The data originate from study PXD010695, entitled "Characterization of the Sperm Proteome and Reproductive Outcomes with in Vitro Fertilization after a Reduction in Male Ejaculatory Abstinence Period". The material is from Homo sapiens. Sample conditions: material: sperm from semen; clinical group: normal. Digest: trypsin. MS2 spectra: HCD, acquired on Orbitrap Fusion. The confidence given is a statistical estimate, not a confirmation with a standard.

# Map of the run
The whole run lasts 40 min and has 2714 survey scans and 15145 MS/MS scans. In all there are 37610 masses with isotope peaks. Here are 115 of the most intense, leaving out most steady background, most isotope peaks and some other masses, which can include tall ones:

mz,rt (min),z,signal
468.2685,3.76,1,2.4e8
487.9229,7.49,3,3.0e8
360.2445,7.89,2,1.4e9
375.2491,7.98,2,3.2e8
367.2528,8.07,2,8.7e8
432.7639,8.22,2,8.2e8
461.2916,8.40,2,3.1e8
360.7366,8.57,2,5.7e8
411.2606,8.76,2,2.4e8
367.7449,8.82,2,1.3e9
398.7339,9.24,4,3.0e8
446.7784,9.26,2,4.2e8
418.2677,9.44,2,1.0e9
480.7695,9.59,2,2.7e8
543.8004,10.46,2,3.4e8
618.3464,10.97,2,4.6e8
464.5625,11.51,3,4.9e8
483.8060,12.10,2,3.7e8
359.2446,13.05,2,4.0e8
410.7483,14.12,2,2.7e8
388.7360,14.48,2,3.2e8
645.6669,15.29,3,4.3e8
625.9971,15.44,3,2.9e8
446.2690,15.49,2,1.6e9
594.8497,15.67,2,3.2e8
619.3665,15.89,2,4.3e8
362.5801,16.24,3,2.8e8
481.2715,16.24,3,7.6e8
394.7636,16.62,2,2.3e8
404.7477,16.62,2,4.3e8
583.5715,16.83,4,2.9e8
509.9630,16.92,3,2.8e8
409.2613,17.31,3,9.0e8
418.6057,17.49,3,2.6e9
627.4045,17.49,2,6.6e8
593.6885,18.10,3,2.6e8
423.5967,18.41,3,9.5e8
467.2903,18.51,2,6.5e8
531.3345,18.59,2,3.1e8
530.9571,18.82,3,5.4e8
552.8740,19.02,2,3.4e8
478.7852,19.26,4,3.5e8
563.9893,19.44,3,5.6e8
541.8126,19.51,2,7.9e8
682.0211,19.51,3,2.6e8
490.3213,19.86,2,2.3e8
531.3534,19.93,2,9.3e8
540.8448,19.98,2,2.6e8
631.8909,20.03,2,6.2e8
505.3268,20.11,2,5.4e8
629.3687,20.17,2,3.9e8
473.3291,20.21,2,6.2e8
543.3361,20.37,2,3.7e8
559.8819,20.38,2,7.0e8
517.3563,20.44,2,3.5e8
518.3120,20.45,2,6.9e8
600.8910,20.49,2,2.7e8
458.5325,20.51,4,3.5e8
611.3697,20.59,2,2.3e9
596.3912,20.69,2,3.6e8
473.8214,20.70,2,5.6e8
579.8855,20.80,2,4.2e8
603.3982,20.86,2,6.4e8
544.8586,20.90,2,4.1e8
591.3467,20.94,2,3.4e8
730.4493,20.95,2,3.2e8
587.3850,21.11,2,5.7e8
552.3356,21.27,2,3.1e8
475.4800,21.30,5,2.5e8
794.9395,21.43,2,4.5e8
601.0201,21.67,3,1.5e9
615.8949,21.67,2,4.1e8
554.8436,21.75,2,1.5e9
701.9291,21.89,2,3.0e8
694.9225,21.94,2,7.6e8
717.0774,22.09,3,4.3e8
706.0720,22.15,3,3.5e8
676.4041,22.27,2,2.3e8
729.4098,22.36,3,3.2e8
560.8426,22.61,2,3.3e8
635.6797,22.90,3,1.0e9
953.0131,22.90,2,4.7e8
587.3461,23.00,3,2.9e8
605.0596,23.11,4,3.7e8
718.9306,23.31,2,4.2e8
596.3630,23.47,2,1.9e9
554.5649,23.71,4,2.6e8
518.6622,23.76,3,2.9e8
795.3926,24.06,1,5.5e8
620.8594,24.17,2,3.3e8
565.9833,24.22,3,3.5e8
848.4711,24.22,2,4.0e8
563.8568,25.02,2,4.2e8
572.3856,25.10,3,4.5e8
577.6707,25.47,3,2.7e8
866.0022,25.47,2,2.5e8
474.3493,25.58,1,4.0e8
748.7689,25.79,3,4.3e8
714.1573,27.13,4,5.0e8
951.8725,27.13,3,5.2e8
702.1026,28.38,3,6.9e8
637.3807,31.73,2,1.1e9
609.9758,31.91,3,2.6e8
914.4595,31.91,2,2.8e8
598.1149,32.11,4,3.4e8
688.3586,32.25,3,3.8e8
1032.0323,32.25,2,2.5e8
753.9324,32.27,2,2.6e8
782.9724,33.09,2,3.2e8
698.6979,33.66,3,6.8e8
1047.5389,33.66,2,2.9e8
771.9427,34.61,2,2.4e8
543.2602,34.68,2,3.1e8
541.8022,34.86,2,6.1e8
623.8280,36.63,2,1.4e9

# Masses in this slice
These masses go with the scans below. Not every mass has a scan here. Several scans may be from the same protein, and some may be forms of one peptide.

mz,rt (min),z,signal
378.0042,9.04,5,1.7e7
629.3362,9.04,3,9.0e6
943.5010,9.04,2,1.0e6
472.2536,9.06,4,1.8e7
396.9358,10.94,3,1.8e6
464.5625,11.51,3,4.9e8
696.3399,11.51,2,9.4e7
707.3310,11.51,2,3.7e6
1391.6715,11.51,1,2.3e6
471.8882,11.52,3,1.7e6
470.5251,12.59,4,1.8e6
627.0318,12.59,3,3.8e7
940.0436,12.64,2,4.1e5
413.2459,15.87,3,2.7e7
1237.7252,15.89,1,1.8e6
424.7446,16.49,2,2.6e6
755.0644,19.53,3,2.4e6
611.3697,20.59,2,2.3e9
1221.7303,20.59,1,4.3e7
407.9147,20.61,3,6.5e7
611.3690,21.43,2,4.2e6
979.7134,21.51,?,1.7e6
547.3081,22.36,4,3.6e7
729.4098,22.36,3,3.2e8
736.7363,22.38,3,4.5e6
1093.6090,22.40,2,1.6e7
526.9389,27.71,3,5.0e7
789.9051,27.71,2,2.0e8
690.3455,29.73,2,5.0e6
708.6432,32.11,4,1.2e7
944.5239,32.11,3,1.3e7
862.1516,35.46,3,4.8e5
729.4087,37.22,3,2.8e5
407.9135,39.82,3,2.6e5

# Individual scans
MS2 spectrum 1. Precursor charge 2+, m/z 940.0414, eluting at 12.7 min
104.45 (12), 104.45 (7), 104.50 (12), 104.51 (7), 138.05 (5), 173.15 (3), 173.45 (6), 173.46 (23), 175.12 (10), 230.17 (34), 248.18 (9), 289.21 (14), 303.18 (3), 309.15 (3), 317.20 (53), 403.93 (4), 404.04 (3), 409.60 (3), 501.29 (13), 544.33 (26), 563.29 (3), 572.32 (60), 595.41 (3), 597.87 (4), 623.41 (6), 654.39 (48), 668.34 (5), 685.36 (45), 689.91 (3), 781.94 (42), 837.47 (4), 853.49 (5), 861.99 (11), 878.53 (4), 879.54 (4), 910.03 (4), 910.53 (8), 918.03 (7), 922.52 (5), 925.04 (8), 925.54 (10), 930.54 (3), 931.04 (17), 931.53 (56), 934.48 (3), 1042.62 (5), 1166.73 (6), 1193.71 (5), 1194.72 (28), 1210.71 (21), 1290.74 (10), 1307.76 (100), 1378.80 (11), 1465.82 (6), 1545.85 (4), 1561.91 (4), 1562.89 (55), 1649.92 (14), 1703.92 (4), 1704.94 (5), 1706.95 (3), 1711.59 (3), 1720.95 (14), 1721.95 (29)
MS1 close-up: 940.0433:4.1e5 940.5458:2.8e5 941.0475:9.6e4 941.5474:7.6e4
Peptide candidates:
* [TMT6plex]-SPSAPPAK[TMT6plex]PPSTQR, 99%
From: A-kinase anchor protein 4 (AKAP4, Q5JQC9)
Fragment matches:
1307.76 → y10
572.32 → b4
931.53 → precursor-NH3++
1562.89 → y13
317.20 → b1
654.39 → y10++
685.36 → y6
781.94 → y13++
230.17 → whole tag
1194.72 → b8
544.33 → a4
1210.71 → y9
931.04 → precursor-H2O++
289.21 → a1
501.29 → b3
1378.80 → y11
1290.74 → y10-NH3
175.12 → y1
623.41 → PPAK[TMT6plex] internal
1166.73 → a8
1465.82 → y12
1042.62 → y7
668.34 → y6-NH3
837.47 → b7
1545.85 → y13-NH3
597.87 → b8++
689.91 → y11++
303.18 → y2

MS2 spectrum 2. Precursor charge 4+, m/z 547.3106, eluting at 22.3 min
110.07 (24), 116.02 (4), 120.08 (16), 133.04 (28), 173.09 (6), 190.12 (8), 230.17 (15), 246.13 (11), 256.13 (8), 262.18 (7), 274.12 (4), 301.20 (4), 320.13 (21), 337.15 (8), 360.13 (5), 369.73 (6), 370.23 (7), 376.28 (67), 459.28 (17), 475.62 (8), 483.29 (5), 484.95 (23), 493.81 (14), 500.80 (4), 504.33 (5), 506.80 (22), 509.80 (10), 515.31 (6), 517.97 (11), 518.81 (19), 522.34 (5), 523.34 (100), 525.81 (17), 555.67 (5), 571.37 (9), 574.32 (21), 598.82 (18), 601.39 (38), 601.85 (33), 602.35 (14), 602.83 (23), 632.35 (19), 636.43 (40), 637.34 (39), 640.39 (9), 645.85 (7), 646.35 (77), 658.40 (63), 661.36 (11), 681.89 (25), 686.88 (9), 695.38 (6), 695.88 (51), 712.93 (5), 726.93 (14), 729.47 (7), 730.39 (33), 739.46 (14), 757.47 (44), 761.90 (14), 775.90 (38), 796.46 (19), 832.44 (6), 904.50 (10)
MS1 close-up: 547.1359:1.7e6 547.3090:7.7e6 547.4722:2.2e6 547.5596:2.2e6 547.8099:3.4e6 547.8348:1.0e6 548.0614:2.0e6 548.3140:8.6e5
Peptide candidates:
* [TMT6plex]-DQSK[TMT6plex]TEGSVC[Carbamidomethyl]LFK[TMT6plex], 99%
From: A-kinase anchor protein 4 (AKAP4, Q5JQC9)
Fragment matches:
523.34 → y2
646.35 → b8++
376.28 → y1
695.88 → b9++
636.43 → y3
637.34 → b8-H2O++
775.90 → b10++
133.04 → immonium C(cam)
602.83 → b7++
574.32 → b6++
796.46 → y4
459.28 → b4++
120.08 → immonium F
230.17 → whole tag
246.13 → C[Carbamidomethyl]L-CO internal
509.80 → b5++
686.88 → b9-H2O++
262.18 → y2++
832.44 → b11++
274.12 → C[Carbamidomethyl]L internal
500.80 → b5-H2O++

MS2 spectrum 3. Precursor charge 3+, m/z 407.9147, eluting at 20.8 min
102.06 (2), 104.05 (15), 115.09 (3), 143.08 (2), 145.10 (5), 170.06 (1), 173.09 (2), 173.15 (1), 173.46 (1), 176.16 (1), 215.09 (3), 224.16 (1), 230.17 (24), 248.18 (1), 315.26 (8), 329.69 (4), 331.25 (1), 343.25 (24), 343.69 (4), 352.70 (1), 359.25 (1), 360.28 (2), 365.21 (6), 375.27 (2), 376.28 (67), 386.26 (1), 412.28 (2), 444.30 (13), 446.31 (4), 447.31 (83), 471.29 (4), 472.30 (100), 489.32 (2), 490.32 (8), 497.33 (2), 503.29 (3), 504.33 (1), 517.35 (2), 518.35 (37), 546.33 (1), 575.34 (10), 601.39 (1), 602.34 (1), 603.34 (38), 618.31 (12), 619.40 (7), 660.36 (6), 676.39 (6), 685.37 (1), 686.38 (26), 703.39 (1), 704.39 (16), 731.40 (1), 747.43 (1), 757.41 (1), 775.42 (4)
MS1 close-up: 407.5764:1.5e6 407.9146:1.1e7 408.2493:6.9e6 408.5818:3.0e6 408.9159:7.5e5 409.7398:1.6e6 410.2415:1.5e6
Peptide candidates:
* [TMT6plex]-LEMTAAK[TMT6plex], 98%
From: A-kinase anchor protein 4 (AKAP4, Q5JQC9)
Fragment matches:
472.30 → b2
447.31 → y2
376.28 → y1
603.34 → b3
518.35 → y3
686.38 → b4-H2O
343.25 → b1
230.17 → whole tag
704.39 → b4
104.05 → immonium M
444.30 → a2
575.34 → a3
315.26 → a1
619.40 → y4
676.39 → a4
145.10 → TA-CO internal
775.42 → b5
115.09 → AA-CO internal
173.09 → TA internal
102.06 → immonium E
143.08 → AA internal
757.41 → b5-H2O
224.16 → y2++
359.25 → y1-NH3
747.43 → a5
601.39 → y4-H2O

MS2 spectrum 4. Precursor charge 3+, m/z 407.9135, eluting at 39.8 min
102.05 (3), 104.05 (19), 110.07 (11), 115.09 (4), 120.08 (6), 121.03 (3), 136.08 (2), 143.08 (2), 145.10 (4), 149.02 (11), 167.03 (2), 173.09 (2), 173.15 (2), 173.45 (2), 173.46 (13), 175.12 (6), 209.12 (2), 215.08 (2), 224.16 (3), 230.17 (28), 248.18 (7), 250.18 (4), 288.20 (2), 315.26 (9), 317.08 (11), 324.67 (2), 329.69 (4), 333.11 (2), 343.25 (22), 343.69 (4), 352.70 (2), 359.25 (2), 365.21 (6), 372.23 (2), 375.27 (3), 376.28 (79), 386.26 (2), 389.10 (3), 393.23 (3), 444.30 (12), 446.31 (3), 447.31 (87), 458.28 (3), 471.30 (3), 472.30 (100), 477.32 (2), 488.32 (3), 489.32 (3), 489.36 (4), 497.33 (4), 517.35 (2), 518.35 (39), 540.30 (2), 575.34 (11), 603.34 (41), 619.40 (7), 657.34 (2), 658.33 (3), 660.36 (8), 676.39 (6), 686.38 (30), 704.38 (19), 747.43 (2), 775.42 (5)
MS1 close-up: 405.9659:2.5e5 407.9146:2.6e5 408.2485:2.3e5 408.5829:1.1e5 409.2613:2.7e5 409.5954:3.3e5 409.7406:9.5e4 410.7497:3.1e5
The same precursor as scan 3, but 19 min later. Shared peaks include scan 3's b3, b4, b5, y1, y2, y2++, y3 and y4.
Peptide candidates:
* [TMT6plex]-LEMTAAK[TMT6plex], 98%
From: A-kinase anchor protein 4 (AKAP4, Q5JQC9)
Fragment matches:
472.30 → b2
447.31 → y2
376.28 → y1
603.34 → b3
518.35 → y3
686.38 → b4-H2O
230.17 → whole tag
343.25 → b1
704.38 → b4
104.05 → immonium M
444.30 → a2
575.34 → a3
315.26 → a1
619.40 → y4
676.39 → a4
775.42 → b5
145.10 → TA-CO internal
115.09 → AA-CO internal
102.05 → immonium E
224.16 → y2++
173.09 → TA internal
747.43 → a5
143.08 → AA internal
359.25 → y1-NH3

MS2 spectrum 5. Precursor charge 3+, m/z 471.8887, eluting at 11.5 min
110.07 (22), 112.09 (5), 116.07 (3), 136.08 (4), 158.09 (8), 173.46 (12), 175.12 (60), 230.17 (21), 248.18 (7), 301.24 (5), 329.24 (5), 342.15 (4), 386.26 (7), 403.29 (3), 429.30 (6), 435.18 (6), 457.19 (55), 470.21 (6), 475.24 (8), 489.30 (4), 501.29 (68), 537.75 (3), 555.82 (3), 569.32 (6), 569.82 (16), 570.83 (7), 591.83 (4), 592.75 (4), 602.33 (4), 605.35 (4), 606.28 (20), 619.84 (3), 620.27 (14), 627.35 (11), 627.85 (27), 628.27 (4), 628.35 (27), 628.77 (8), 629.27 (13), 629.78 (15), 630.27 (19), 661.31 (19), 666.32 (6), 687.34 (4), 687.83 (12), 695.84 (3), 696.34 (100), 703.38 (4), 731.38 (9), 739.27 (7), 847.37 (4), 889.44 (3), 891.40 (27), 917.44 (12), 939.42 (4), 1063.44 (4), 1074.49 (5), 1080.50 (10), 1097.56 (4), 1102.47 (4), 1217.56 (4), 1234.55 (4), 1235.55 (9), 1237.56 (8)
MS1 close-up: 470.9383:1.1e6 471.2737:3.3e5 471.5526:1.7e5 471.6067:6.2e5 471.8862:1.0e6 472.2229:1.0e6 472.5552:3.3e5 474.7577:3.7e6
Peptide candidates:
* [TMT6plex]-VGDTEGEYHR, carrying a sodium ion in place of a proton (+21.982 Da) at an undetermined site, 90%
From: A-kinase anchor protein 4 (AKAP4, Q5JQC9)
Fragment matches:
501.29 → b3
175.12 → y1
457.19 → y7++
110.07 → immonium H
230.17 → whole tag
620.27 → b9++
731.38 → b5
475.24 → y3
158.09 → y1-NH3
386.26 → b2
112.09 → immonium R-NH3
301.24 → a1
329.24 → b1
1074.49 → a8
703.38 → a5
342.15 → y5++
136.08 → immonium Y
939.42 → b7
1102.47 → b8
602.33 → b4

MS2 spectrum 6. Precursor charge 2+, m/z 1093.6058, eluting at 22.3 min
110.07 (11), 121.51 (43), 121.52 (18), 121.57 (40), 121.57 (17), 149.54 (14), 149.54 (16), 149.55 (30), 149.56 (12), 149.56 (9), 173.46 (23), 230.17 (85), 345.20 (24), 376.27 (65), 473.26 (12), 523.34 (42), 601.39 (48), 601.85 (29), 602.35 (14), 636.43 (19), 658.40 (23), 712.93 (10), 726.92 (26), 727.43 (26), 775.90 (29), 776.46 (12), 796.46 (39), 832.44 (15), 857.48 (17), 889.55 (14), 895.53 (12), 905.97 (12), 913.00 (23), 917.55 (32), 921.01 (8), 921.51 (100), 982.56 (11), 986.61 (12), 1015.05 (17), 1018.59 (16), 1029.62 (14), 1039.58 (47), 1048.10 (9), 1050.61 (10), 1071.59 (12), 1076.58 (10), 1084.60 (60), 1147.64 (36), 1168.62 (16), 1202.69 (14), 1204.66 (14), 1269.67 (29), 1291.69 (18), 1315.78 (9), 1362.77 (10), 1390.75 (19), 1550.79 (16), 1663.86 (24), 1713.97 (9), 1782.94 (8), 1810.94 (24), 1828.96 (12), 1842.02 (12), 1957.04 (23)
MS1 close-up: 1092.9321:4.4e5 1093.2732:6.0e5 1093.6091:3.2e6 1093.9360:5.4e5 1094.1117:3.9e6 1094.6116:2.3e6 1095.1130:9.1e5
The same neutral mass as scan 2, at another charge and at about the same time. Shared peaks include scan 2's b10++, b11++, y1, y2, y3 and y4.
Peptide candidates:
* [TMT6plex]-DQSK[TMT6plex]TEGSVC[Carbamidomethyl]LFK[TMT6plex], 99%
From: A-kinase anchor protein 4 (AKAP4, Q5JQC9)
Fragment matches:
921.51 → y12++
230.17 → whole tag
376.27 → y1
1084.60 → precursor-H2O++
1039.58 → y7
523.34 → y2
796.46 → y4
1147.64 → b6
917.55 → b4
775.90 → b10++
1269.67 → y9
1810.94 → b12
1663.86 → b11
345.20 → b1
913.00 → y12-NH3++
1390.75 → b9
636.43 → y3
1291.69 → b8
857.48 → y11++
1168.62 → y8
1550.79 → b10
1018.59 → b5
832.44 → b11++
889.55 → a4
1204.66 → b7
473.26 → b2
1842.02 → y12
895.53 → y5
905.97 → b12++
982.56 → y6
1713.97 → y11
1782.94 → a12

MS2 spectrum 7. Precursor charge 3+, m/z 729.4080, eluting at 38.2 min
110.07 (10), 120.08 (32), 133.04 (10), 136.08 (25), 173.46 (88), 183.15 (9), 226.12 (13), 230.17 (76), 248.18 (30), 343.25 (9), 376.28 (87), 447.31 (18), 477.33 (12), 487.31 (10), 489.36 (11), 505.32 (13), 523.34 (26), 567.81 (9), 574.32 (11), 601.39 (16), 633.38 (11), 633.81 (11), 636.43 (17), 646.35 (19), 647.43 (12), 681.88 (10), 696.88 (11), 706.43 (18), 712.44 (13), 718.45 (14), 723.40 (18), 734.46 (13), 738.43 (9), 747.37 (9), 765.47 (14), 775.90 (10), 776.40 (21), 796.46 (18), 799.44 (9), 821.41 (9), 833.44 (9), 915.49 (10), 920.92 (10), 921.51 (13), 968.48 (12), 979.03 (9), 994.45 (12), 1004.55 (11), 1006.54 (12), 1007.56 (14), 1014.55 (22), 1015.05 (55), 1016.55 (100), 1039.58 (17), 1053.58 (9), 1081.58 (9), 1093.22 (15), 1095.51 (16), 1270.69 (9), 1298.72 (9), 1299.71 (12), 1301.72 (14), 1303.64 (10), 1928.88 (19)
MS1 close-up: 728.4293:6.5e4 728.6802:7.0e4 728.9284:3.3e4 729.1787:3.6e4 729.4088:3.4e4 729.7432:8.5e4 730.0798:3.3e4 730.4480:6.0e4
Same neutral mass as scan 6, in a different charge state, but 16 min later. Recurring here: that scan's b10++, y1, y2, y3, y4, y7 and y12++.
Peptide candidates:
* [TMT6plex]-DQSK[TMT6plex]TEGSVC[Carbamidomethyl]LFK[TMT6plex], 99%
From: A-kinase anchor protein 4 (AKAP4, Q5JQC9)
Fragment matches:
376.28 → y1
230.17 → whole tag
120.08 → immonium F
523.34 → y2
646.35 → b8++
723.40 → precursor-H2O+++
796.46 → y4
636.43 → y3
1039.58 → y7
921.51 → y12++
574.32 → b6++
133.04 → immonium C(cam)
775.90 → b10++

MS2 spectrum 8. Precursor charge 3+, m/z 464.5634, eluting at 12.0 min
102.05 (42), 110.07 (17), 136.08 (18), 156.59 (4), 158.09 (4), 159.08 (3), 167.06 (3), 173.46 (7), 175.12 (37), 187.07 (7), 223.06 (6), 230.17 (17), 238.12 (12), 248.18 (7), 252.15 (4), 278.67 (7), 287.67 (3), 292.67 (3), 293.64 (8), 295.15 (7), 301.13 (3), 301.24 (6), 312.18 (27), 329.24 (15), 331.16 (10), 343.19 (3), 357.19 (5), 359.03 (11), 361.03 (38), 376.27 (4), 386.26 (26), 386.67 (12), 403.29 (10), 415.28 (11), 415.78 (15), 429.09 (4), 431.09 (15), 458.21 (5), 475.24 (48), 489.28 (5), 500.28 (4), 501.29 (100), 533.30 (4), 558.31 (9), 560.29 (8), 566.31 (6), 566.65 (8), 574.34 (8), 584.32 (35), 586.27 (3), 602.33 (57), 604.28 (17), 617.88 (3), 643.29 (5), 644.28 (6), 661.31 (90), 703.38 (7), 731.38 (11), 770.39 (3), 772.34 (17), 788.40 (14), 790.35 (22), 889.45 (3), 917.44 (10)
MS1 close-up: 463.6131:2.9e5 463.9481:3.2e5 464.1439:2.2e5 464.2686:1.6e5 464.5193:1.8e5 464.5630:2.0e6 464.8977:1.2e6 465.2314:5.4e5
Compared with scan 5, the neutral mass is about 21.98 Da lighter. Recurring here: that scan's b1, b2, b3, b4, b5, y1 and y3. Shifted by that mass, divided by the ion's charge: scan 5's b7 to 917.44, y5++ to 331.16.
Peptide candidates:
* [TMT6plex]-VGDTEGEYHR, 99%
From: A-kinase anchor protein 4 (AKAP4, Q5JQC9)
Fragment matches:
501.29 → b3
661.31 → y5
602.33 → b4
475.24 → y3
102.05 → immonium E
175.12 → y1
584.32 → b4-H2O
312.18 → y2
386.26 → b2
790.35 → y6
136.08 → immonium Y
110.07 → immonium H
604.28 → y4
230.17 → whole tag
772.34 → y6-H2O
329.24 → b1
788.40 → b6
386.67 → y6-H2O++
238.12 → y3++
731.38 → b5
331.16 → y5++
917.44 → b7
293.64 → y4-H2O++
574.34 → a4
295.15 → y2-NH3
703.38 → a5
187.07 → EG internal
301.24 → a1
644.28 → y5-NH3
643.29 → y5-H2O
458.21 → y3-NH3
156.59 → y2++
158.09 → y1-NH3
301.13 → YH internal
586.27 → y4-H2O
770.39 → b6-H2O
159.08 → EG-CO internal

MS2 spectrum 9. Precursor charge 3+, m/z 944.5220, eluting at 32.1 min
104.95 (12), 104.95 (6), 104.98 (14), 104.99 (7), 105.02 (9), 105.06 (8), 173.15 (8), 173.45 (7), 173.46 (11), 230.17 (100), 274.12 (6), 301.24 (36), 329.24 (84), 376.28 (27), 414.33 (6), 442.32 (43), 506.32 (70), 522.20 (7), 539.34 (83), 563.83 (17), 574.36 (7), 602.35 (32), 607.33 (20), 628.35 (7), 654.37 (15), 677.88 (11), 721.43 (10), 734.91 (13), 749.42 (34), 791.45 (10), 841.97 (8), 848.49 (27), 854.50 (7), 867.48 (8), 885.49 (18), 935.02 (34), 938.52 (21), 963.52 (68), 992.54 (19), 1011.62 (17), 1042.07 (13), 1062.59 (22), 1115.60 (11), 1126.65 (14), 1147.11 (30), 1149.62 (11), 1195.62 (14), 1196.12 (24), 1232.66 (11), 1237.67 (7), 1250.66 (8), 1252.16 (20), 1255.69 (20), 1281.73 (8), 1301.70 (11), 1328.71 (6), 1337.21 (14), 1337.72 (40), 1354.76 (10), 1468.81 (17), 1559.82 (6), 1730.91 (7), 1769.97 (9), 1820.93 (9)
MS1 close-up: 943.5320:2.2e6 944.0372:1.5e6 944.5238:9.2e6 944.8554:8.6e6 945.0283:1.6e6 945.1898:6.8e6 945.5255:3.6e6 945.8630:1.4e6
Peptide candidates:
* [TMT6plex]-VIC[Carbamidomethyl]FVDVSTLNVEDK[TMT6plex]DYK[TMT6plex], 99%
From: A-kinase anchor protein 4 (AKAP4, Q5JQC9)
Fragment matches:
230.17 → whole tag
329.24 → b1
539.34 → y2
506.32 → y4++
963.52 → b6
442.32 → b2
301.24 → a1
749.42 → b4
935.02 → y12++
602.35 → b3
1147.11 → b16++
848.49 → b5
376.28 → y1
1196.12 → y16++ isotope
1062.59 → b7
938.52 → precursor-H2O+++
1252.16 → y17++
1255.69 → y6
992.54 → y13++
885.49 → y11++
1468.81 → y8
563.83 → y5++
1011.62 → y4
654.37 → y3
1195.62 → y16++
1126.65 → y5
734.91 → y8++
1042.07 → y14++
1149.62 → b8
1232.66 → b9-H2O
1115.60 → y15++
677.88 → y7++
1354.76 → y7
721.43 → a4
791.45 → y9++
1769.97 → y11
1820.93 → b14
841.97 → y10++
1250.66 → b9
628.35 → y6++
574.36 → a3
522.20 → C[Carbamidomethyl]FVD internal
274.12 → IC[Carbamidomethyl] internal
414.33 → a2

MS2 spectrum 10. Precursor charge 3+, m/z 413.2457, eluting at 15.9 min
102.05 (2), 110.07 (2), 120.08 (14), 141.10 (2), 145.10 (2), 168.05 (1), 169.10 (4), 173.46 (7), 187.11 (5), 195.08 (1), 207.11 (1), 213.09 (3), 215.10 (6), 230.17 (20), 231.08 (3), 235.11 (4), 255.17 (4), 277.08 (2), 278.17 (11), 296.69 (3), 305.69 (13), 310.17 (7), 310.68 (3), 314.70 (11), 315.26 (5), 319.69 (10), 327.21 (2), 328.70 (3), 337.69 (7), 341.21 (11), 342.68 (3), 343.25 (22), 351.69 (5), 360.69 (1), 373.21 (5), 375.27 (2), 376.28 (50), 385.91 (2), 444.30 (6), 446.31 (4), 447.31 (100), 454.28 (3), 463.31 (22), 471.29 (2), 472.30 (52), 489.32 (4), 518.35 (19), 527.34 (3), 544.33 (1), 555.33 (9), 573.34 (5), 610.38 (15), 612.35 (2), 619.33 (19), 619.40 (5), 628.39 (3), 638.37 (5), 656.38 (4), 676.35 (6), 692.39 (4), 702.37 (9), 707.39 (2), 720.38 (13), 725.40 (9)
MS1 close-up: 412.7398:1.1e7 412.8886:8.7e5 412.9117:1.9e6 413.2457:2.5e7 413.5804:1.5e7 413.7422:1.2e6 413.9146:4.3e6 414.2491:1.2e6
Compared with scan 3, this peptide measures about 15.99 Da heavier. The peaks in common include scan 3's b1, b2, y1, y2, y3 and y4. Shifted by that mass: that scan's b3 to 619.33, b4 to 720.38.
Peptide candidates:
* [TMT6plex]-LEM[Oxidation]TAAK[TMT6plex], 99%
From: A-kinase anchor protein 4 (AKAP4, Q5JQC9)
Fragment matches:
447.31 → y2
472.30 → b2
376.28 → y1
343.25 → b1
230.17 → whole tag
619.33 → b3
518.35 → y3
720.38 → b4
702.37 → b4-H2O
555.33 → b3-CH4SO
444.30 → a2
315.26 → a1
619.40 → y4
656.38 → b4-CH4SO
692.39 → a4
454.28 → b2-H2O
102.05 → immonium E
277.08 → EM[Oxidation] internal

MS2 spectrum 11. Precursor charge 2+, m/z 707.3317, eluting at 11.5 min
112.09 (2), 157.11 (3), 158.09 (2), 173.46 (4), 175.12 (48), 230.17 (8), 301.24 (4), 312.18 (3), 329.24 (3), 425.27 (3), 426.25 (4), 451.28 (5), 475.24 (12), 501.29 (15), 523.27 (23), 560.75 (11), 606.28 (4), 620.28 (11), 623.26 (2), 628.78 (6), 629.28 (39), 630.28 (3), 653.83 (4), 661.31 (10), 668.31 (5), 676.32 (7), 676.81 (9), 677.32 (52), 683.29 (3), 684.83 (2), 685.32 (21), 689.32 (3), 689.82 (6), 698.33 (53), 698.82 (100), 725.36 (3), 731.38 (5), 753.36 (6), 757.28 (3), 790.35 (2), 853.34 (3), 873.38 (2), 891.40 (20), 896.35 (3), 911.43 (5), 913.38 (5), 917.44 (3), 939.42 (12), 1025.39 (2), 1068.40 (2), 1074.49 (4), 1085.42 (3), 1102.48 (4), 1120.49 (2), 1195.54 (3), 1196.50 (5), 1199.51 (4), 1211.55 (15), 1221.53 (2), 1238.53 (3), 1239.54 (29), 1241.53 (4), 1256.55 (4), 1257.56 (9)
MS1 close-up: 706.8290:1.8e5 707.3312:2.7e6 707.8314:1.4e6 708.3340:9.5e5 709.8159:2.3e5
Same neutral mass as scan 5, at another charge and at about the same time. A modification may sit on another residue here, which would move the fragments between the two sites. Recurring here: scan 5's b1, b7, b8, b9++, y1 and y3.
Peptide candidates:
* [TMT6plex]-VGDTEGEYHR + a sodium ion in place of a proton (+21.982 Da) (site open), 90%
From: A-kinase anchor protein 4 (AKAP4, Q5JQC9)
Fragment matches:
698.82 → precursor-NH3++
698.33 → precursor-H2O++
175.12 → y1
1239.54 → b9
523.27 → b3
891.40 → y7
1211.55 → a9
939.42 → b7
475.24 → y3
620.28 → b9++
661.31 → y5
230.17 → whole tag
753.36 → b5
911.43 → a7
1102.48 → b8
301.24 → a1
1074.49 → a8
312.18 → y2
329.24 → b1
725.36 → a5
1085.42 → y9
157.11 → y1-H2O
790.35 → y6
112.09 → immonium R-NH3
1221.53 → b9-H2O
873.38 → y7-H2O
1068.40 → y9-NH3
158.09 → y1-NH3

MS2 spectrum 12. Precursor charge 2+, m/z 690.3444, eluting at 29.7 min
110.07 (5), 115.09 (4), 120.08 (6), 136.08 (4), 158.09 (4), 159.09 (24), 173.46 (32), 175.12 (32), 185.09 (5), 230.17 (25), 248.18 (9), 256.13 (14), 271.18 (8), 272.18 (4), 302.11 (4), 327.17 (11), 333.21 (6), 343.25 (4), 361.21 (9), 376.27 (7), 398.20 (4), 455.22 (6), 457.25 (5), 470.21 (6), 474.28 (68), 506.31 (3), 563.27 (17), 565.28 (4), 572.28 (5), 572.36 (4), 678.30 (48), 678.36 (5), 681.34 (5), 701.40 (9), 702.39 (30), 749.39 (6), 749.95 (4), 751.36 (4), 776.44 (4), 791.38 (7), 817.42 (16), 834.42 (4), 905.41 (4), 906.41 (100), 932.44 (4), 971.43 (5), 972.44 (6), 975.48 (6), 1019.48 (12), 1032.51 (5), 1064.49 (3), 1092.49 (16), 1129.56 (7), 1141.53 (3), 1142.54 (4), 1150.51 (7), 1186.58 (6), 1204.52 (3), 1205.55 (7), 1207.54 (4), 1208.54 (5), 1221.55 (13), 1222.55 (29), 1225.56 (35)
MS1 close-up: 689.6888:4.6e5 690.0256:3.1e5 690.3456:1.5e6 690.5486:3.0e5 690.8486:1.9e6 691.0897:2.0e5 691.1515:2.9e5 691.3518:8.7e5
Peptide candidates:
* [TMT6plex]-MSDDIDWLR, 99%
From: A-kinase anchor protein 4 (AKAP4, Q5JQC9)
Fragment matches:
906.41 → b6
474.28 → y3
678.30 → b4
175.12 → y1
702.39 → y5
230.17 → whole tag
159.09 → immonium W
563.27 → b3
1092.49 → b7
817.42 → y6
1019.48 → y8
361.21 → b1
271.18 → y2-NH3
791.38 → b5
333.21 → a1
681.34 → precursor-H2O++
572.28 → y4-NH3
457.25 → y3-NH3
932.44 → y7
158.09 → y1-NH3
302.11 → DW internal
1064.49 → a7

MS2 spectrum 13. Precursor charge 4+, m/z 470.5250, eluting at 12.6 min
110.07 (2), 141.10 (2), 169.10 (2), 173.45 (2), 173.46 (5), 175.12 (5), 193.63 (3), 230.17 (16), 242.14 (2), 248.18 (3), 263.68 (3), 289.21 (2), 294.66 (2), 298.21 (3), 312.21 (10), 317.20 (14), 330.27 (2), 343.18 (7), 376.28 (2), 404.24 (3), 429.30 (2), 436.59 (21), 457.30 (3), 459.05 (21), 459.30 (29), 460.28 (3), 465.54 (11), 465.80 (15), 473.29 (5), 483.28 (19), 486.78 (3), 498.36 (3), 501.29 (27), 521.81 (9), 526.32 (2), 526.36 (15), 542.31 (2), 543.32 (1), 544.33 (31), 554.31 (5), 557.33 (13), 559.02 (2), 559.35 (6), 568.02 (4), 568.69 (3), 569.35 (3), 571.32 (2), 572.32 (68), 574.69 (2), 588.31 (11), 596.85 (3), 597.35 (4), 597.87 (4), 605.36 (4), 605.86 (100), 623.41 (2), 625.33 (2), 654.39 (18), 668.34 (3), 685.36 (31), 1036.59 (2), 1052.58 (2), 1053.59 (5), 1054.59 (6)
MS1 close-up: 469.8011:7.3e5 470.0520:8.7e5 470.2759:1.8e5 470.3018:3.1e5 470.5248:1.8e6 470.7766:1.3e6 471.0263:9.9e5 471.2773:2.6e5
The same neutral mass as scan 1, at another charge and at about the same time. Recurring here: scan 1's b1, b3, b4, b8++, y1, y6 and y10++.
Peptide candidates:
* [TMT6plex]-SPSAPPAK[TMT6plex]PPSTQR, 99%
From: A-kinase anchor protein 4 (AKAP4, Q5JQC9)
Fragment matches:
605.86 → y9++
572.32 → b4
685.36 → y6
544.33 → a4
501.29 → b3
436.59 → y10+++
483.28 → b3-H2O
654.39 → y10++
230.17 → whole tag
526.36 → PAK[TMT6plex] internal
317.20 → b1
557.33 → y8++
588.31 → y5
521.81 → y7++
343.18 → y6++
473.29 → a3
554.31 → b4-H2O
175.12 → y1
597.35 → y9-NH3++
597.87 → b8++
668.34 → y6-NH3
404.24 → y9+++
596.85 → y9-H2O++
623.41 → PPAK[TMT6plex] internal
169.10 → AP internal
289.21 → a1
429.30 → AK[TMT6plex] internal
141.10 → AP-CO internal
294.66 → y5++

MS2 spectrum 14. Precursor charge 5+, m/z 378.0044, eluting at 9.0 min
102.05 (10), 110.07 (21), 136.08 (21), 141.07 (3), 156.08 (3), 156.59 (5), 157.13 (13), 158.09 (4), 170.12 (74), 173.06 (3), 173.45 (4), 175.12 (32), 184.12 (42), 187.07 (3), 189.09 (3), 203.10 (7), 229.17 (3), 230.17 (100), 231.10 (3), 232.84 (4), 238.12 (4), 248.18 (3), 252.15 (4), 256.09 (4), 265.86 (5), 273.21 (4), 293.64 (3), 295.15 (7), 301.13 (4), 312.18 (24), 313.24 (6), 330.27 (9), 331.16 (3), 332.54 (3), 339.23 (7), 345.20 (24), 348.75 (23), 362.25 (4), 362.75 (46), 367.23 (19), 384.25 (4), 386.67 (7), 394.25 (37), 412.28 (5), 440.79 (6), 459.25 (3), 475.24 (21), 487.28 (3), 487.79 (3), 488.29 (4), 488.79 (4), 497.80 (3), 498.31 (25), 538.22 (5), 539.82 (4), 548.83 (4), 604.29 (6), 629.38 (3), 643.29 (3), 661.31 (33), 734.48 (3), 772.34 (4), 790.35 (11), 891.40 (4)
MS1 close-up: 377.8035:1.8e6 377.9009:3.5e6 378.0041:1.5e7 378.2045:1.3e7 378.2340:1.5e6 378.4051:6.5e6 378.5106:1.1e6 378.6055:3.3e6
Relative to scan 8, the neutral mass is about 494.32 Da heavier. Shared peaks include that scan's y2, y2++, y3, y3++, y4, y5, y5++ and y6.
Peptide candidates:
* [TMT6plex]-HK[TMT6plex]VGDTEGEYHR, 99%
From: A-kinase anchor protein 4 (AKAP4, Q5JQC9)
Fragment matches:
230.17 → whole tag
362.75 → b2++
184.12 → b1++
661.31 → y5
175.12 → y1
498.31 → b5++
312.18 → y2
136.08 → immonium Y
475.24 → y3
110.07 → immonium H
367.23 → b1
790.35 → y6
102.05 → immonium E
203.10 → TE-CO internal
386.67 → y6-H2O++
295.15 → y2-NH3
339.23 → a1
440.79 → b4++
604.29 → y4
156.59 → y2++
412.28 → b3++
158.09 → y1-NH3
539.82 → b6-H2O++
772.34 → y6-H2O
301.13 → YH internal
548.83 → b6++
238.12 → y3++
891.40 → y7
293.64 → y4-H2O++
187.07 → EG internal
643.29 → y5-H2O
331.16 → y5++
173.06 → GD internal
231.10 → TE internal
332.54 → b5+++

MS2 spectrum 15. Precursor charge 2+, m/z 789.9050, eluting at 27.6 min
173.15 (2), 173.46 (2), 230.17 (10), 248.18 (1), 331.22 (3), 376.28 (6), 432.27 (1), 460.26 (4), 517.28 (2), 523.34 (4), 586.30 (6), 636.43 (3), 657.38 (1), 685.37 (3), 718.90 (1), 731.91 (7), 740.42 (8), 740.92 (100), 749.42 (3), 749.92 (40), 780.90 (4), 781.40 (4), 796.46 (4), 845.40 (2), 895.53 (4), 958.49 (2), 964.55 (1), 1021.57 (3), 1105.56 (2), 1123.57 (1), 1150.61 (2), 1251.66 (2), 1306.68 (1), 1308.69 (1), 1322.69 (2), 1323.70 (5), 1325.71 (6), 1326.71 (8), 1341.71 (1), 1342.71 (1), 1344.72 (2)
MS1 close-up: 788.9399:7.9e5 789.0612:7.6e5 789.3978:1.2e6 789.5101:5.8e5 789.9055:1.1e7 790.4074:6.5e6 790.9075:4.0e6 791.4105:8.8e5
Relative to scan 6, this peptide measures about 607.40 Da lighter. Recurring here: scan 6's y1, y2, y3, y4 and y5.
Peptide candidates:
* [TMT6plex]-TEGS[Phospho]VC[Carbamidomethyl]LFK[TMT6plex], 99%
From: A-kinase anchor protein 4 (AKAP4, Q5JQC9)
Fragment matches:
740.92 → precursor-H3PO4++
230.17 → whole tag
376.28 → y1
586.30 → b4-H3PO4
796.46 → y4
460.26 → b2
523.34 → y2
895.53 → y5
781.40 → precursor-H2O++ isotope
780.90 → precursor-H2O++
685.37 → b5-H3PO4
1021.57 → y7-H3PO4
331.22 → b1
636.43 → y3
1105.56 → b8-H3PO4
1150.61 → y8-H3PO4
958.49 → b7-H3PO4
845.40 → b6-H3PO4
517.28 → b3
964.55 → y6-H3PO4
432.27 → a2

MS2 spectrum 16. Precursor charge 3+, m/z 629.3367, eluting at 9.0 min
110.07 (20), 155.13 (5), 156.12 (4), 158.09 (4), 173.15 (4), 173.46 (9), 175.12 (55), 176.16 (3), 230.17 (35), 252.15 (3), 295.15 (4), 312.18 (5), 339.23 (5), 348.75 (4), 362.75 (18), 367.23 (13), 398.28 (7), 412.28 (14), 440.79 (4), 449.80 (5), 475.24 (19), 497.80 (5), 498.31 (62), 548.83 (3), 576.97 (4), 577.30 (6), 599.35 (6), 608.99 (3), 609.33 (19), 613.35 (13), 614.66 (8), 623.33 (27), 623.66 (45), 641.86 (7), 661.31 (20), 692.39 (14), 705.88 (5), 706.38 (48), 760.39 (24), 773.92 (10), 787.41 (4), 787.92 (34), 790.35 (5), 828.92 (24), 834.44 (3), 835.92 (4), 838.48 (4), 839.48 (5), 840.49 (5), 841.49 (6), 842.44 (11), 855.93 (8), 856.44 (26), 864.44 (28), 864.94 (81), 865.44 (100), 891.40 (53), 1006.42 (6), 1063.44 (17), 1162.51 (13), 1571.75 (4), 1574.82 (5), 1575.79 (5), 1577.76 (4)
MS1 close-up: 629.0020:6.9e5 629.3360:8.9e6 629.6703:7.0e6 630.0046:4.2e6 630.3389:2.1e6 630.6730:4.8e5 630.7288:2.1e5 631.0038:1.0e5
The same neutral mass as scan 14, in a different charge state and at about the same time. Recurring here: that scan's b5++, b6++, y1, y2, y3, y5, y6 and y7.
Peptide candidates:
* [TMT6plex]-HK[TMT6plex]VGDTEGEYHR, 99%
From: A-kinase anchor protein 4 (AKAP4, Q5JQC9)
Fragment matches:
498.31 → b5++
175.12 → y1
891.40 → y7
706.38 → b9++
623.66 → precursor-NH3+++
230.17 → whole tag
787.92 → b10++
623.33 → precursor-H2O+++
856.44 → b11++
760.39 → y11++
110.07 → immonium H
661.31 → y5
475.24 → y3
362.75 → b2++
1063.44 → y9
412.28 → b3++
613.35 → b7++
1162.51 → y10
367.23 → b1
641.86 → b8++
1006.42 → y8
790.35 → y6
1574.82 → b10
312.18 → y2
339.23 → a1
295.15 → y2-NH3
440.79 → b4++
158.09 → y1-NH3
548.83 → b6++

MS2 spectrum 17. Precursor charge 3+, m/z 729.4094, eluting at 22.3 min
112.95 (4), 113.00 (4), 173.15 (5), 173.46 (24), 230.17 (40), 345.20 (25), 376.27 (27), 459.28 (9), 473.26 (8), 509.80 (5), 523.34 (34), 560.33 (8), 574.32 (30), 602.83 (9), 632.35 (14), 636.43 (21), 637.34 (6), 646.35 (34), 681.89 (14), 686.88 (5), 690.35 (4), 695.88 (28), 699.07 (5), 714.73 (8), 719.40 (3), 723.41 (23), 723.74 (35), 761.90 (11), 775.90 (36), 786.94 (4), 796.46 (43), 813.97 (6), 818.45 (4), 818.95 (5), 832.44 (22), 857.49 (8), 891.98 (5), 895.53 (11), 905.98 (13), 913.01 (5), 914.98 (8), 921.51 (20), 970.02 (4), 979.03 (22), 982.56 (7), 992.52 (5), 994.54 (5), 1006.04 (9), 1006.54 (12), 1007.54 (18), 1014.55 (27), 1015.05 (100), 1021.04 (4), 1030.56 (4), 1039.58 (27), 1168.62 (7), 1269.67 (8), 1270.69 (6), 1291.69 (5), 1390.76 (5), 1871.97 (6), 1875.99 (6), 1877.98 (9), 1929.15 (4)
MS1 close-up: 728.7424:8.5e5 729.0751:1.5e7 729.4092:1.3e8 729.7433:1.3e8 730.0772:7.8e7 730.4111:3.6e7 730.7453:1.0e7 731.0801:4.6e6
Same precursor as scan 7, but 16 min earlier. Shared peaks include that scan's b8++, b10++, y1, y2, y3, y4, y7 and y12++.
Peptide candidates:
* [TMT6plex]-DQSK[TMT6plex]TEGSVC[Carbamidomethyl]LFK[TMT6plex], 99%
From: A-kinase anchor protein 4 (AKAP4, Q5JQC9)
Fragment matches:
796.46 → y4
230.17 → whole tag
775.90 → b10++
723.74 → precursor-NH3+++
523.34 → y2
646.35 → b8++
574.32 → b6++
695.88 → b9++
1039.58 → y7
376.27 → y1
345.20 → b1
723.41 → precursor-H2O+++
832.44 → b11++
636.43 → y3
921.51 → y12++
905.98 → b12++
895.53 → y5
459.28 → b4++
602.83 → b7++
857.49 → y11++
1269.67 → y9
473.26 → b2
1168.62 → y8
982.56 → y6
637.34 → b8-H2O++
813.97 → y10++
1291.69 → b8
509.80 → b5++
913.01 → y12-NH3++
1390.76 → b9
686.88 → b9-H2O++

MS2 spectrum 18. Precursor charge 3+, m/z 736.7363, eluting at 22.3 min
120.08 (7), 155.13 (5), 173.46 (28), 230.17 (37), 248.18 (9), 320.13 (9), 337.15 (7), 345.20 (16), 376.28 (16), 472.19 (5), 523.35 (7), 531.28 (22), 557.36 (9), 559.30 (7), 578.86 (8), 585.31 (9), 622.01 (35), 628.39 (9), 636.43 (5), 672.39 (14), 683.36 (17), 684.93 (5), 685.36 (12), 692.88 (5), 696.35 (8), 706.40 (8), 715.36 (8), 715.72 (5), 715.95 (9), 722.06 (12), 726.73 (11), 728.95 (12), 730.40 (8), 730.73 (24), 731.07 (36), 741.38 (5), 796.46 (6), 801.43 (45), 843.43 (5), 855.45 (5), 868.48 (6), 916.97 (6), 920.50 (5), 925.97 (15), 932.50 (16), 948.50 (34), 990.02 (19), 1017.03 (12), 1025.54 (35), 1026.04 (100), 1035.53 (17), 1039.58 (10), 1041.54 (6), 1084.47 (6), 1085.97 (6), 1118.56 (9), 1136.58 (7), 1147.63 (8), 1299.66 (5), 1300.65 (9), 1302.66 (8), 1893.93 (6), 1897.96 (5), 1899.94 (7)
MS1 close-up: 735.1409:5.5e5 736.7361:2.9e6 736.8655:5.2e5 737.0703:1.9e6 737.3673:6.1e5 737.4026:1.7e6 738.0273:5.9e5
Against scan 2, this peptide measures about 21.97 Da heavier. Recurring here: scan 2's y1, y2, y3 and y4. Moved by the same mass, divided by the ion's charge: scan 2's b6++ to 585.31, b11++ to 843.43.
Peptide candidates:
* [TMT6plex]-DQSK[TMT6plex]TEGSVC[Carbamidomethyl]LFK[TMT6plex] with a sodium ion in place of a proton (+21.982 Da) (unlocalised), 75%
* other, 25%
From: A-kinase anchor protein 4 (AKAP4, Q5JQC9), if the peptide is right
Fragment matches:
230.17 → whole tag
731.07 → precursor-NH3+++
622.01 → y12+++
730.73 → precursor-H2O+++
345.20 → b1
376.28 → y1
932.50 → y12++
1039.58 → y7
585.31 → b6++
120.08 → immonium F
523.35 → y2
796.46 → y4
916.97 → b12++
868.48 → y11++
843.43 → b11++
636.43 → y3

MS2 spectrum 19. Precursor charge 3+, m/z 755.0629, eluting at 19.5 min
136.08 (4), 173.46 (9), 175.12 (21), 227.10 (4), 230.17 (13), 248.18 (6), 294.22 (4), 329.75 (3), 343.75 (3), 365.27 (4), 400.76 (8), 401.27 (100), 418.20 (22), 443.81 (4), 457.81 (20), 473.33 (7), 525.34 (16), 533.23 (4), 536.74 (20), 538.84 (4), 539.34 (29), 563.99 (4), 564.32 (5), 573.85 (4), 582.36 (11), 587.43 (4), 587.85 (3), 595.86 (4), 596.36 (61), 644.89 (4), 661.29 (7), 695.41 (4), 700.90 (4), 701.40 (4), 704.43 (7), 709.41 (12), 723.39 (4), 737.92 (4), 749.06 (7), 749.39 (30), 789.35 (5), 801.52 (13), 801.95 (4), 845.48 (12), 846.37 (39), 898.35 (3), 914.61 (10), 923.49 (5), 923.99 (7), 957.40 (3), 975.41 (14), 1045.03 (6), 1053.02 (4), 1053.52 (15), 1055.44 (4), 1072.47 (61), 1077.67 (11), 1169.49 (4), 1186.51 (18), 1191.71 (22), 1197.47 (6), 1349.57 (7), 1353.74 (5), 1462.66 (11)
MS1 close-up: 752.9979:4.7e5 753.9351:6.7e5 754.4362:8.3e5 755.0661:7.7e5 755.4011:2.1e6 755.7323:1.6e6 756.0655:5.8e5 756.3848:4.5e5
Peptide candidates:
* [TMT6plex]-K[TMT6plex]VDLYNPEGQQDQDR, 99%
From: A-kinase anchor protein 4 (AKAP4, Q5JQC9)
Fragment matches:
401.27 → b3++
596.36 → b6++
1072.47 → y9
846.37 → y7
749.39 → precursor-NH3+++
539.34 → b5++
1191.71 → b6
418.20 → y3
175.12 → y1
457.81 → b4++
536.74 → y9++
1186.51 → y10
975.41 → y8
230.17 → whole tag
801.52 → b3
709.41 → b8++
1462.66 → y12
1077.67 → b5
914.61 → b4
1349.57 → y11
923.99 → b12++ isotope
749.06 → precursor-H2O+++
661.29 → y5
1045.03 → b14++
923.49 → b12++
789.35 → y6
533.23 → y4
737.92 → b9++
1055.44 → y9-NH3
1169.49 → y10-NH3
801.95 → b10++
136.08 → immonium Y
587.43 → b1
227.10 → PE internal
701.40 → b8-NH3++ isotope
294.22 → b1++
644.89 → b7++
700.90 → b8-NH3++
957.40 → y8-H2O
587.85 → b6-NH3++
343.75 → b2++

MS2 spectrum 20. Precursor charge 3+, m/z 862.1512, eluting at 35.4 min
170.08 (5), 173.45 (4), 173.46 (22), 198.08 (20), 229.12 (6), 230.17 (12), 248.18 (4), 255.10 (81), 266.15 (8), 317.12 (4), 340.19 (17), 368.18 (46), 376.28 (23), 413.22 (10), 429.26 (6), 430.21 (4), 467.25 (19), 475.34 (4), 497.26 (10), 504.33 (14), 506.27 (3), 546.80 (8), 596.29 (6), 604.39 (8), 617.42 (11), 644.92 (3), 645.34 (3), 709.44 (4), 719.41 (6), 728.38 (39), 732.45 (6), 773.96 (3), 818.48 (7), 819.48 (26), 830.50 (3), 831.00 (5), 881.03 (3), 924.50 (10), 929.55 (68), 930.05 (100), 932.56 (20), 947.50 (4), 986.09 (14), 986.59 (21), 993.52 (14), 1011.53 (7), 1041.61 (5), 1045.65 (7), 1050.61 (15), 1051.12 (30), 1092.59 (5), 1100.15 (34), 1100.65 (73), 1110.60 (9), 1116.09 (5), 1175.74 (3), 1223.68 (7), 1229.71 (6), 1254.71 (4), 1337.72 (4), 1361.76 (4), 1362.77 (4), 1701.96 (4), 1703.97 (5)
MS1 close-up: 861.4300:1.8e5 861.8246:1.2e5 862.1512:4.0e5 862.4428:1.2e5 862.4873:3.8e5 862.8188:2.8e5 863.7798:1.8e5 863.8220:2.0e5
Peptide candidates:
* [TMT6plex]-QAPSDPVSVLNW[Oxidation]LLSDLQK[TMT6plex], 90%
From: A-kinase anchor protein 4 (AKAP4, Q5JQC9)
Fragment matches:
728.38 → b5
819.48 → y5
376.28 → y1
932.56 → y6
504.33 → y2
993.52 → b8-H2O
230.17 → whole tag
617.42 → y3
924.50 → b7
1110.60 → b9
1011.53 → b8
1045.65 → y7
1223.68 → b10
732.45 → y4
429.26 → b2
1229.71 → y8-H2O
1092.59 → b9-H2O
1337.72 → b11
1362.77 → y9 isotope
1361.76 → y9
430.21 → LNW[Oxidation] internal

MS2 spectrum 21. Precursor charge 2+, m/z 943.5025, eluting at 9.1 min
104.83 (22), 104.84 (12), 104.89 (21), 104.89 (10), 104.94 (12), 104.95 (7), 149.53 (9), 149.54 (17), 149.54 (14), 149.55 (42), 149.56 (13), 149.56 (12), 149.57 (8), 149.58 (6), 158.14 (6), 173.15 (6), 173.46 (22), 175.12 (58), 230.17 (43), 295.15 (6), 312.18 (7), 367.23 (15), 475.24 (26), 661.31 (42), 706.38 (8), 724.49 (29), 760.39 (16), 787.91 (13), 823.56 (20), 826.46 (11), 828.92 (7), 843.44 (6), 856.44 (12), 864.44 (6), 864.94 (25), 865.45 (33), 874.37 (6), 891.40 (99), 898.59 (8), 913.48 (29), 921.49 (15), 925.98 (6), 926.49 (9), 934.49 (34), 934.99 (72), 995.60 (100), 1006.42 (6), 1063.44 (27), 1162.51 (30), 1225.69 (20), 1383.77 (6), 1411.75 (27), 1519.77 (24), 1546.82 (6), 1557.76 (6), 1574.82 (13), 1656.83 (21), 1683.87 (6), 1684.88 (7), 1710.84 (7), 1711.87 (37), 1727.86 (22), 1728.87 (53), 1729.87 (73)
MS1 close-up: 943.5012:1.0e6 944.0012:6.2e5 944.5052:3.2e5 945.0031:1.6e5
Same neutral mass as scan 16, at another charge and at about the same time. The peaks in common include scan 16's y2, y3, y5, y7, y8, y9, y10 and y11++.
Peptide candidates:
* [TMT6plex]-HK[TMT6plex]VGDTEGEYHR, 99%
From: A-kinase anchor protein 4 (AKAP4, Q5JQC9)
Fragment matches:
995.60 → b5
891.40 → y7
934.99 → precursor-NH3++
175.12 → y1
230.17 → whole tag
661.31 → y5
1711.87 → b11
934.49 → precursor-H2O++
1162.51 → y10
724.49 → b2
1063.44 → y9
1411.75 → b9
475.24 → y3
1519.77 → y11
823.56 → b3
1225.69 → b7
760.39 → y11++
367.23 → b1
787.91 → b10++
1574.82 → b10
856.44 → b11++
706.38 → b9++
312.18 → y2
1684.88 → a11 isotope
295.15 → y2-NH3
1006.42 → y8
1383.77 → a9
1683.87 → a11
1546.82 → a10
874.37 → y7-NH3

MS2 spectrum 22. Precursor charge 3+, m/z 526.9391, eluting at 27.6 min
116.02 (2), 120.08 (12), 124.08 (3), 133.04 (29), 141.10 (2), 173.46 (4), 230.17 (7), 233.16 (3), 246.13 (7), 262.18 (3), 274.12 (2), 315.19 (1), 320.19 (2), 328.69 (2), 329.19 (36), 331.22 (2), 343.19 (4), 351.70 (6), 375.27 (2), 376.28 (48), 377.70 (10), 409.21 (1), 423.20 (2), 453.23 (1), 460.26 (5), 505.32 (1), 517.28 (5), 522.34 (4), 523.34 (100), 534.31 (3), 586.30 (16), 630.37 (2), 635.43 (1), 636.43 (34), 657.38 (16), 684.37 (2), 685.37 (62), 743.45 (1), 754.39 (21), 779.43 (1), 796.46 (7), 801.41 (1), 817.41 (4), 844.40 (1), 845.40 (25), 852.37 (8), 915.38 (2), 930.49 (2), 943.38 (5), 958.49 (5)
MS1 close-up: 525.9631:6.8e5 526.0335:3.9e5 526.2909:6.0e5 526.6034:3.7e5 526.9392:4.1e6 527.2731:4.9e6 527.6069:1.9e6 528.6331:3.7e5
The same neutral mass as scan 15, at another charge and at about the same time. Recurring here: that scan's b1, b2, b3, y1, y2, y3 and y4.
Peptide candidates:
* [TMT6plex]-TEGS[Phospho]VC[Carbamidomethyl]LFK[TMT6plex], 99%
From: A-kinase anchor protein 4 (AKAP4, Q5JQC9)
Fragment matches:
523.34 → y2
685.37 → b5-H3PO4
376.28 → y1
636.43 → y3
133.04 → immonium C(cam)
845.40 → b6-H3PO4
586.30 → b4-H3PO4
120.08 → immonium F
246.13 → C[Carbamidomethyl]L-CO internal
230.17 → whole tag
796.46 → y4
943.38 → b6
460.26 → b2
958.49 → b7-H3PO4
517.28 → b3
262.18 → y2++
274.12 → C[Carbamidomethyl]L internal
331.22 → b1
915.38 → a6
779.43 → y4-NH3

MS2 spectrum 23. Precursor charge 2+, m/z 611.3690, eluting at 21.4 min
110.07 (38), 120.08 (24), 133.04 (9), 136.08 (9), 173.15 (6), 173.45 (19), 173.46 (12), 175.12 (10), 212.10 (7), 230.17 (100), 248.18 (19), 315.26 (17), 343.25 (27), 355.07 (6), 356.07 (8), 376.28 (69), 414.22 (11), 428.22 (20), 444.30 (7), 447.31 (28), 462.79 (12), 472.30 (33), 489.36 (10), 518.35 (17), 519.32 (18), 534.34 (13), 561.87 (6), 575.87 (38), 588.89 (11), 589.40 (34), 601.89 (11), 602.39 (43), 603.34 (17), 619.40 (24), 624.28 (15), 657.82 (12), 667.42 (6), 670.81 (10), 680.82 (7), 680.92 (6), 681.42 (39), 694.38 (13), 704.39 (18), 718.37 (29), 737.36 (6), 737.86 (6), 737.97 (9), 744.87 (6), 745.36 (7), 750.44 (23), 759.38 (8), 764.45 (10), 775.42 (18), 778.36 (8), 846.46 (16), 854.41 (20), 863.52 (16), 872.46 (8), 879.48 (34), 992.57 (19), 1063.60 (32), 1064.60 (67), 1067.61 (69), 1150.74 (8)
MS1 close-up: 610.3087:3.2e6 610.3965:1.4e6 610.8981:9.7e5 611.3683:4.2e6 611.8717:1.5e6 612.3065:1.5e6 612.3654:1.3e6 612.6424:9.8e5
Same neutral mass as scan 3, in a different charge state. Shared peaks include scan 3's b2, b3, b4, b5, y1, y2, y3 and y4.
Peptide candidates:
* [TMT6plex]-LEMTAAK[TMT6plex], 99%
From: A-kinase anchor protein 4 (AKAP4, Q5JQC9)
Fragment matches:
230.17 → whole tag
376.28 → y1
879.48 → y6
472.30 → b2
447.31 → y2
343.25 → b1
619.40 → y4
750.44 → y5
704.39 → b4
775.42 → b5
518.35 → y3
603.34 → b3
315.26 → a1
846.46 → b6
444.30 → a2

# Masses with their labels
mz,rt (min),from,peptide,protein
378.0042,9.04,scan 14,[TMT6plex]-HK[TMT6plex]VGDTEGEYHR,AKAP4
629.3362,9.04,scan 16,[TMT6plex]-HK[TMT6plex]VGDTEGEYHR,AKAP4
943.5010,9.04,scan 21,[TMT6plex]-HK[TMT6plex]VGDTEGEYHR,AKAP4
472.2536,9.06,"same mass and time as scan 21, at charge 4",[TMT6plex]-HK[TMT6plex]VGDTEGEYHR,AKAP4
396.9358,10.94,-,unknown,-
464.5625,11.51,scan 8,[TMT6plex]-VGDTEGEYHR,AKAP4
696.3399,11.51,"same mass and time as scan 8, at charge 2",[TMT6plex]-VGDTEGEYHR,AKAP4
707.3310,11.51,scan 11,[TMT6plex]-VGDTEGEYHR with a sodium ion in place of a proton (+21.982 Da) (unlocalised),AKAP4
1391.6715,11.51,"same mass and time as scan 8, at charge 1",[TMT6plex]-VGDTEGEYHR,AKAP4
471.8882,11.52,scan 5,[TMT6plex]-VGDTEGEYHR + a sodium ion in place of a proton (+21.982 Da) (site open),AKAP4
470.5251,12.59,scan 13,[TMT6plex]-SPSAPPAK[TMT6plex]PPSTQR,AKAP4
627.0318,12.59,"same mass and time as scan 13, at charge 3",[TMT6plex]-SPSAPPAK[TMT6plex]PPSTQR,AKAP4
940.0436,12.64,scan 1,[TMT6plex]-SPSAPPAK[TMT6plex]PPSTQR,AKAP4
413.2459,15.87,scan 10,[TMT6plex]-LEM[Oxidation]TAAK[TMT6plex],AKAP4
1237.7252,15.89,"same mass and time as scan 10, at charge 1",[TMT6plex]-LEM[Oxidation]TAAK[TMT6plex],AKAP4
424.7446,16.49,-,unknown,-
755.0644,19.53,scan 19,[TMT6plex]-K[TMT6plex]VDLYNPEGQQDQDR,AKAP4
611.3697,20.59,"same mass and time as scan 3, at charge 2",[TMT6plex]-LEMTAAK[TMT6plex],AKAP4
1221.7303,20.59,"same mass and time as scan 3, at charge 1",[TMT6plex]-LEMTAAK[TMT6plex],AKAP4
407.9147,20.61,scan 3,[TMT6plex]-LEMTAAK[TMT6plex],AKAP4
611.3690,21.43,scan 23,[TMT6plex]-LEMTAAK[TMT6plex],AKAP4
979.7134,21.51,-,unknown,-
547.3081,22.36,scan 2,[TMT6plex]-DQSK[TMT6plex]TEGSVC[Carbamidomethyl]LFK[TMT6plex],AKAP4
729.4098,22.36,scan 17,[TMT6plex]-DQSK[TMT6plex]TEGSVC[Carbamidomethyl]LFK[TMT6plex],AKAP4
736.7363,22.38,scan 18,[TMT6plex]-DQSK[TMT6plex]TEGSVC[Carbamidomethyl]LFK[TMT6plex] + a sodium ion in place of a proton (+21.982 Da) (site open) (uncertain),"AKAP4, if the peptide is right"
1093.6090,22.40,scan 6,[TMT6plex]-DQSK[TMT6plex]TEGSVC[Carbamidomethyl]LFK[TMT6plex],AKAP4
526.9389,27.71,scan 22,[TMT6plex]-TEGS[Phospho]VC[Carbamidomethyl]LFK[TMT6plex],AKAP4
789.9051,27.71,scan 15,[TMT6plex]-TEGS[Phospho]VC[Carbamidomethyl]LFK[TMT6plex],AKAP4
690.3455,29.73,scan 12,[TMT6plex]-MSDDIDWLR,AKAP4
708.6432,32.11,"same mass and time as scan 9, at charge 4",[TMT6plex]-VIC[Carbamidomethyl]FVDVSTLNVEDK[TMT6plex]DYK[TMT6plex],AKAP4
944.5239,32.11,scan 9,[TMT6plex]-VIC[Carbamidomethyl]FVDVSTLNVEDK[TMT6plex]DYK[TMT6plex],AKAP4
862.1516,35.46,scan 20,[TMT6plex]-QAPSDPVSVLNW[Oxidation]LLSDLQK[TMT6plex],AKAP4
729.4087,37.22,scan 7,[TMT6plex]-DQSK[TMT6plex]TEGSVC[Carbamidomethyl]LFK[TMT6plex],AKAP4
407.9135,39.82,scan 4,[TMT6plex]-LEMTAAK[TMT6plex],AKAP4

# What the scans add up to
- Scans 1, 2, 3, 4, 5, 6, 7, 8, 9, 10, 11, 12, 13, 14, 15, 16, 17, 19, 20, 21, 22 and 23: 10 peptides of A-kinase anchor protein 4 (AKAP4, Q5JQC9). These scans cover residues 10-18, 25-39, 41-58, 89-120, 138-149, 177-183 and 190-203 of its 854 residues. Scan 18 may belong here too.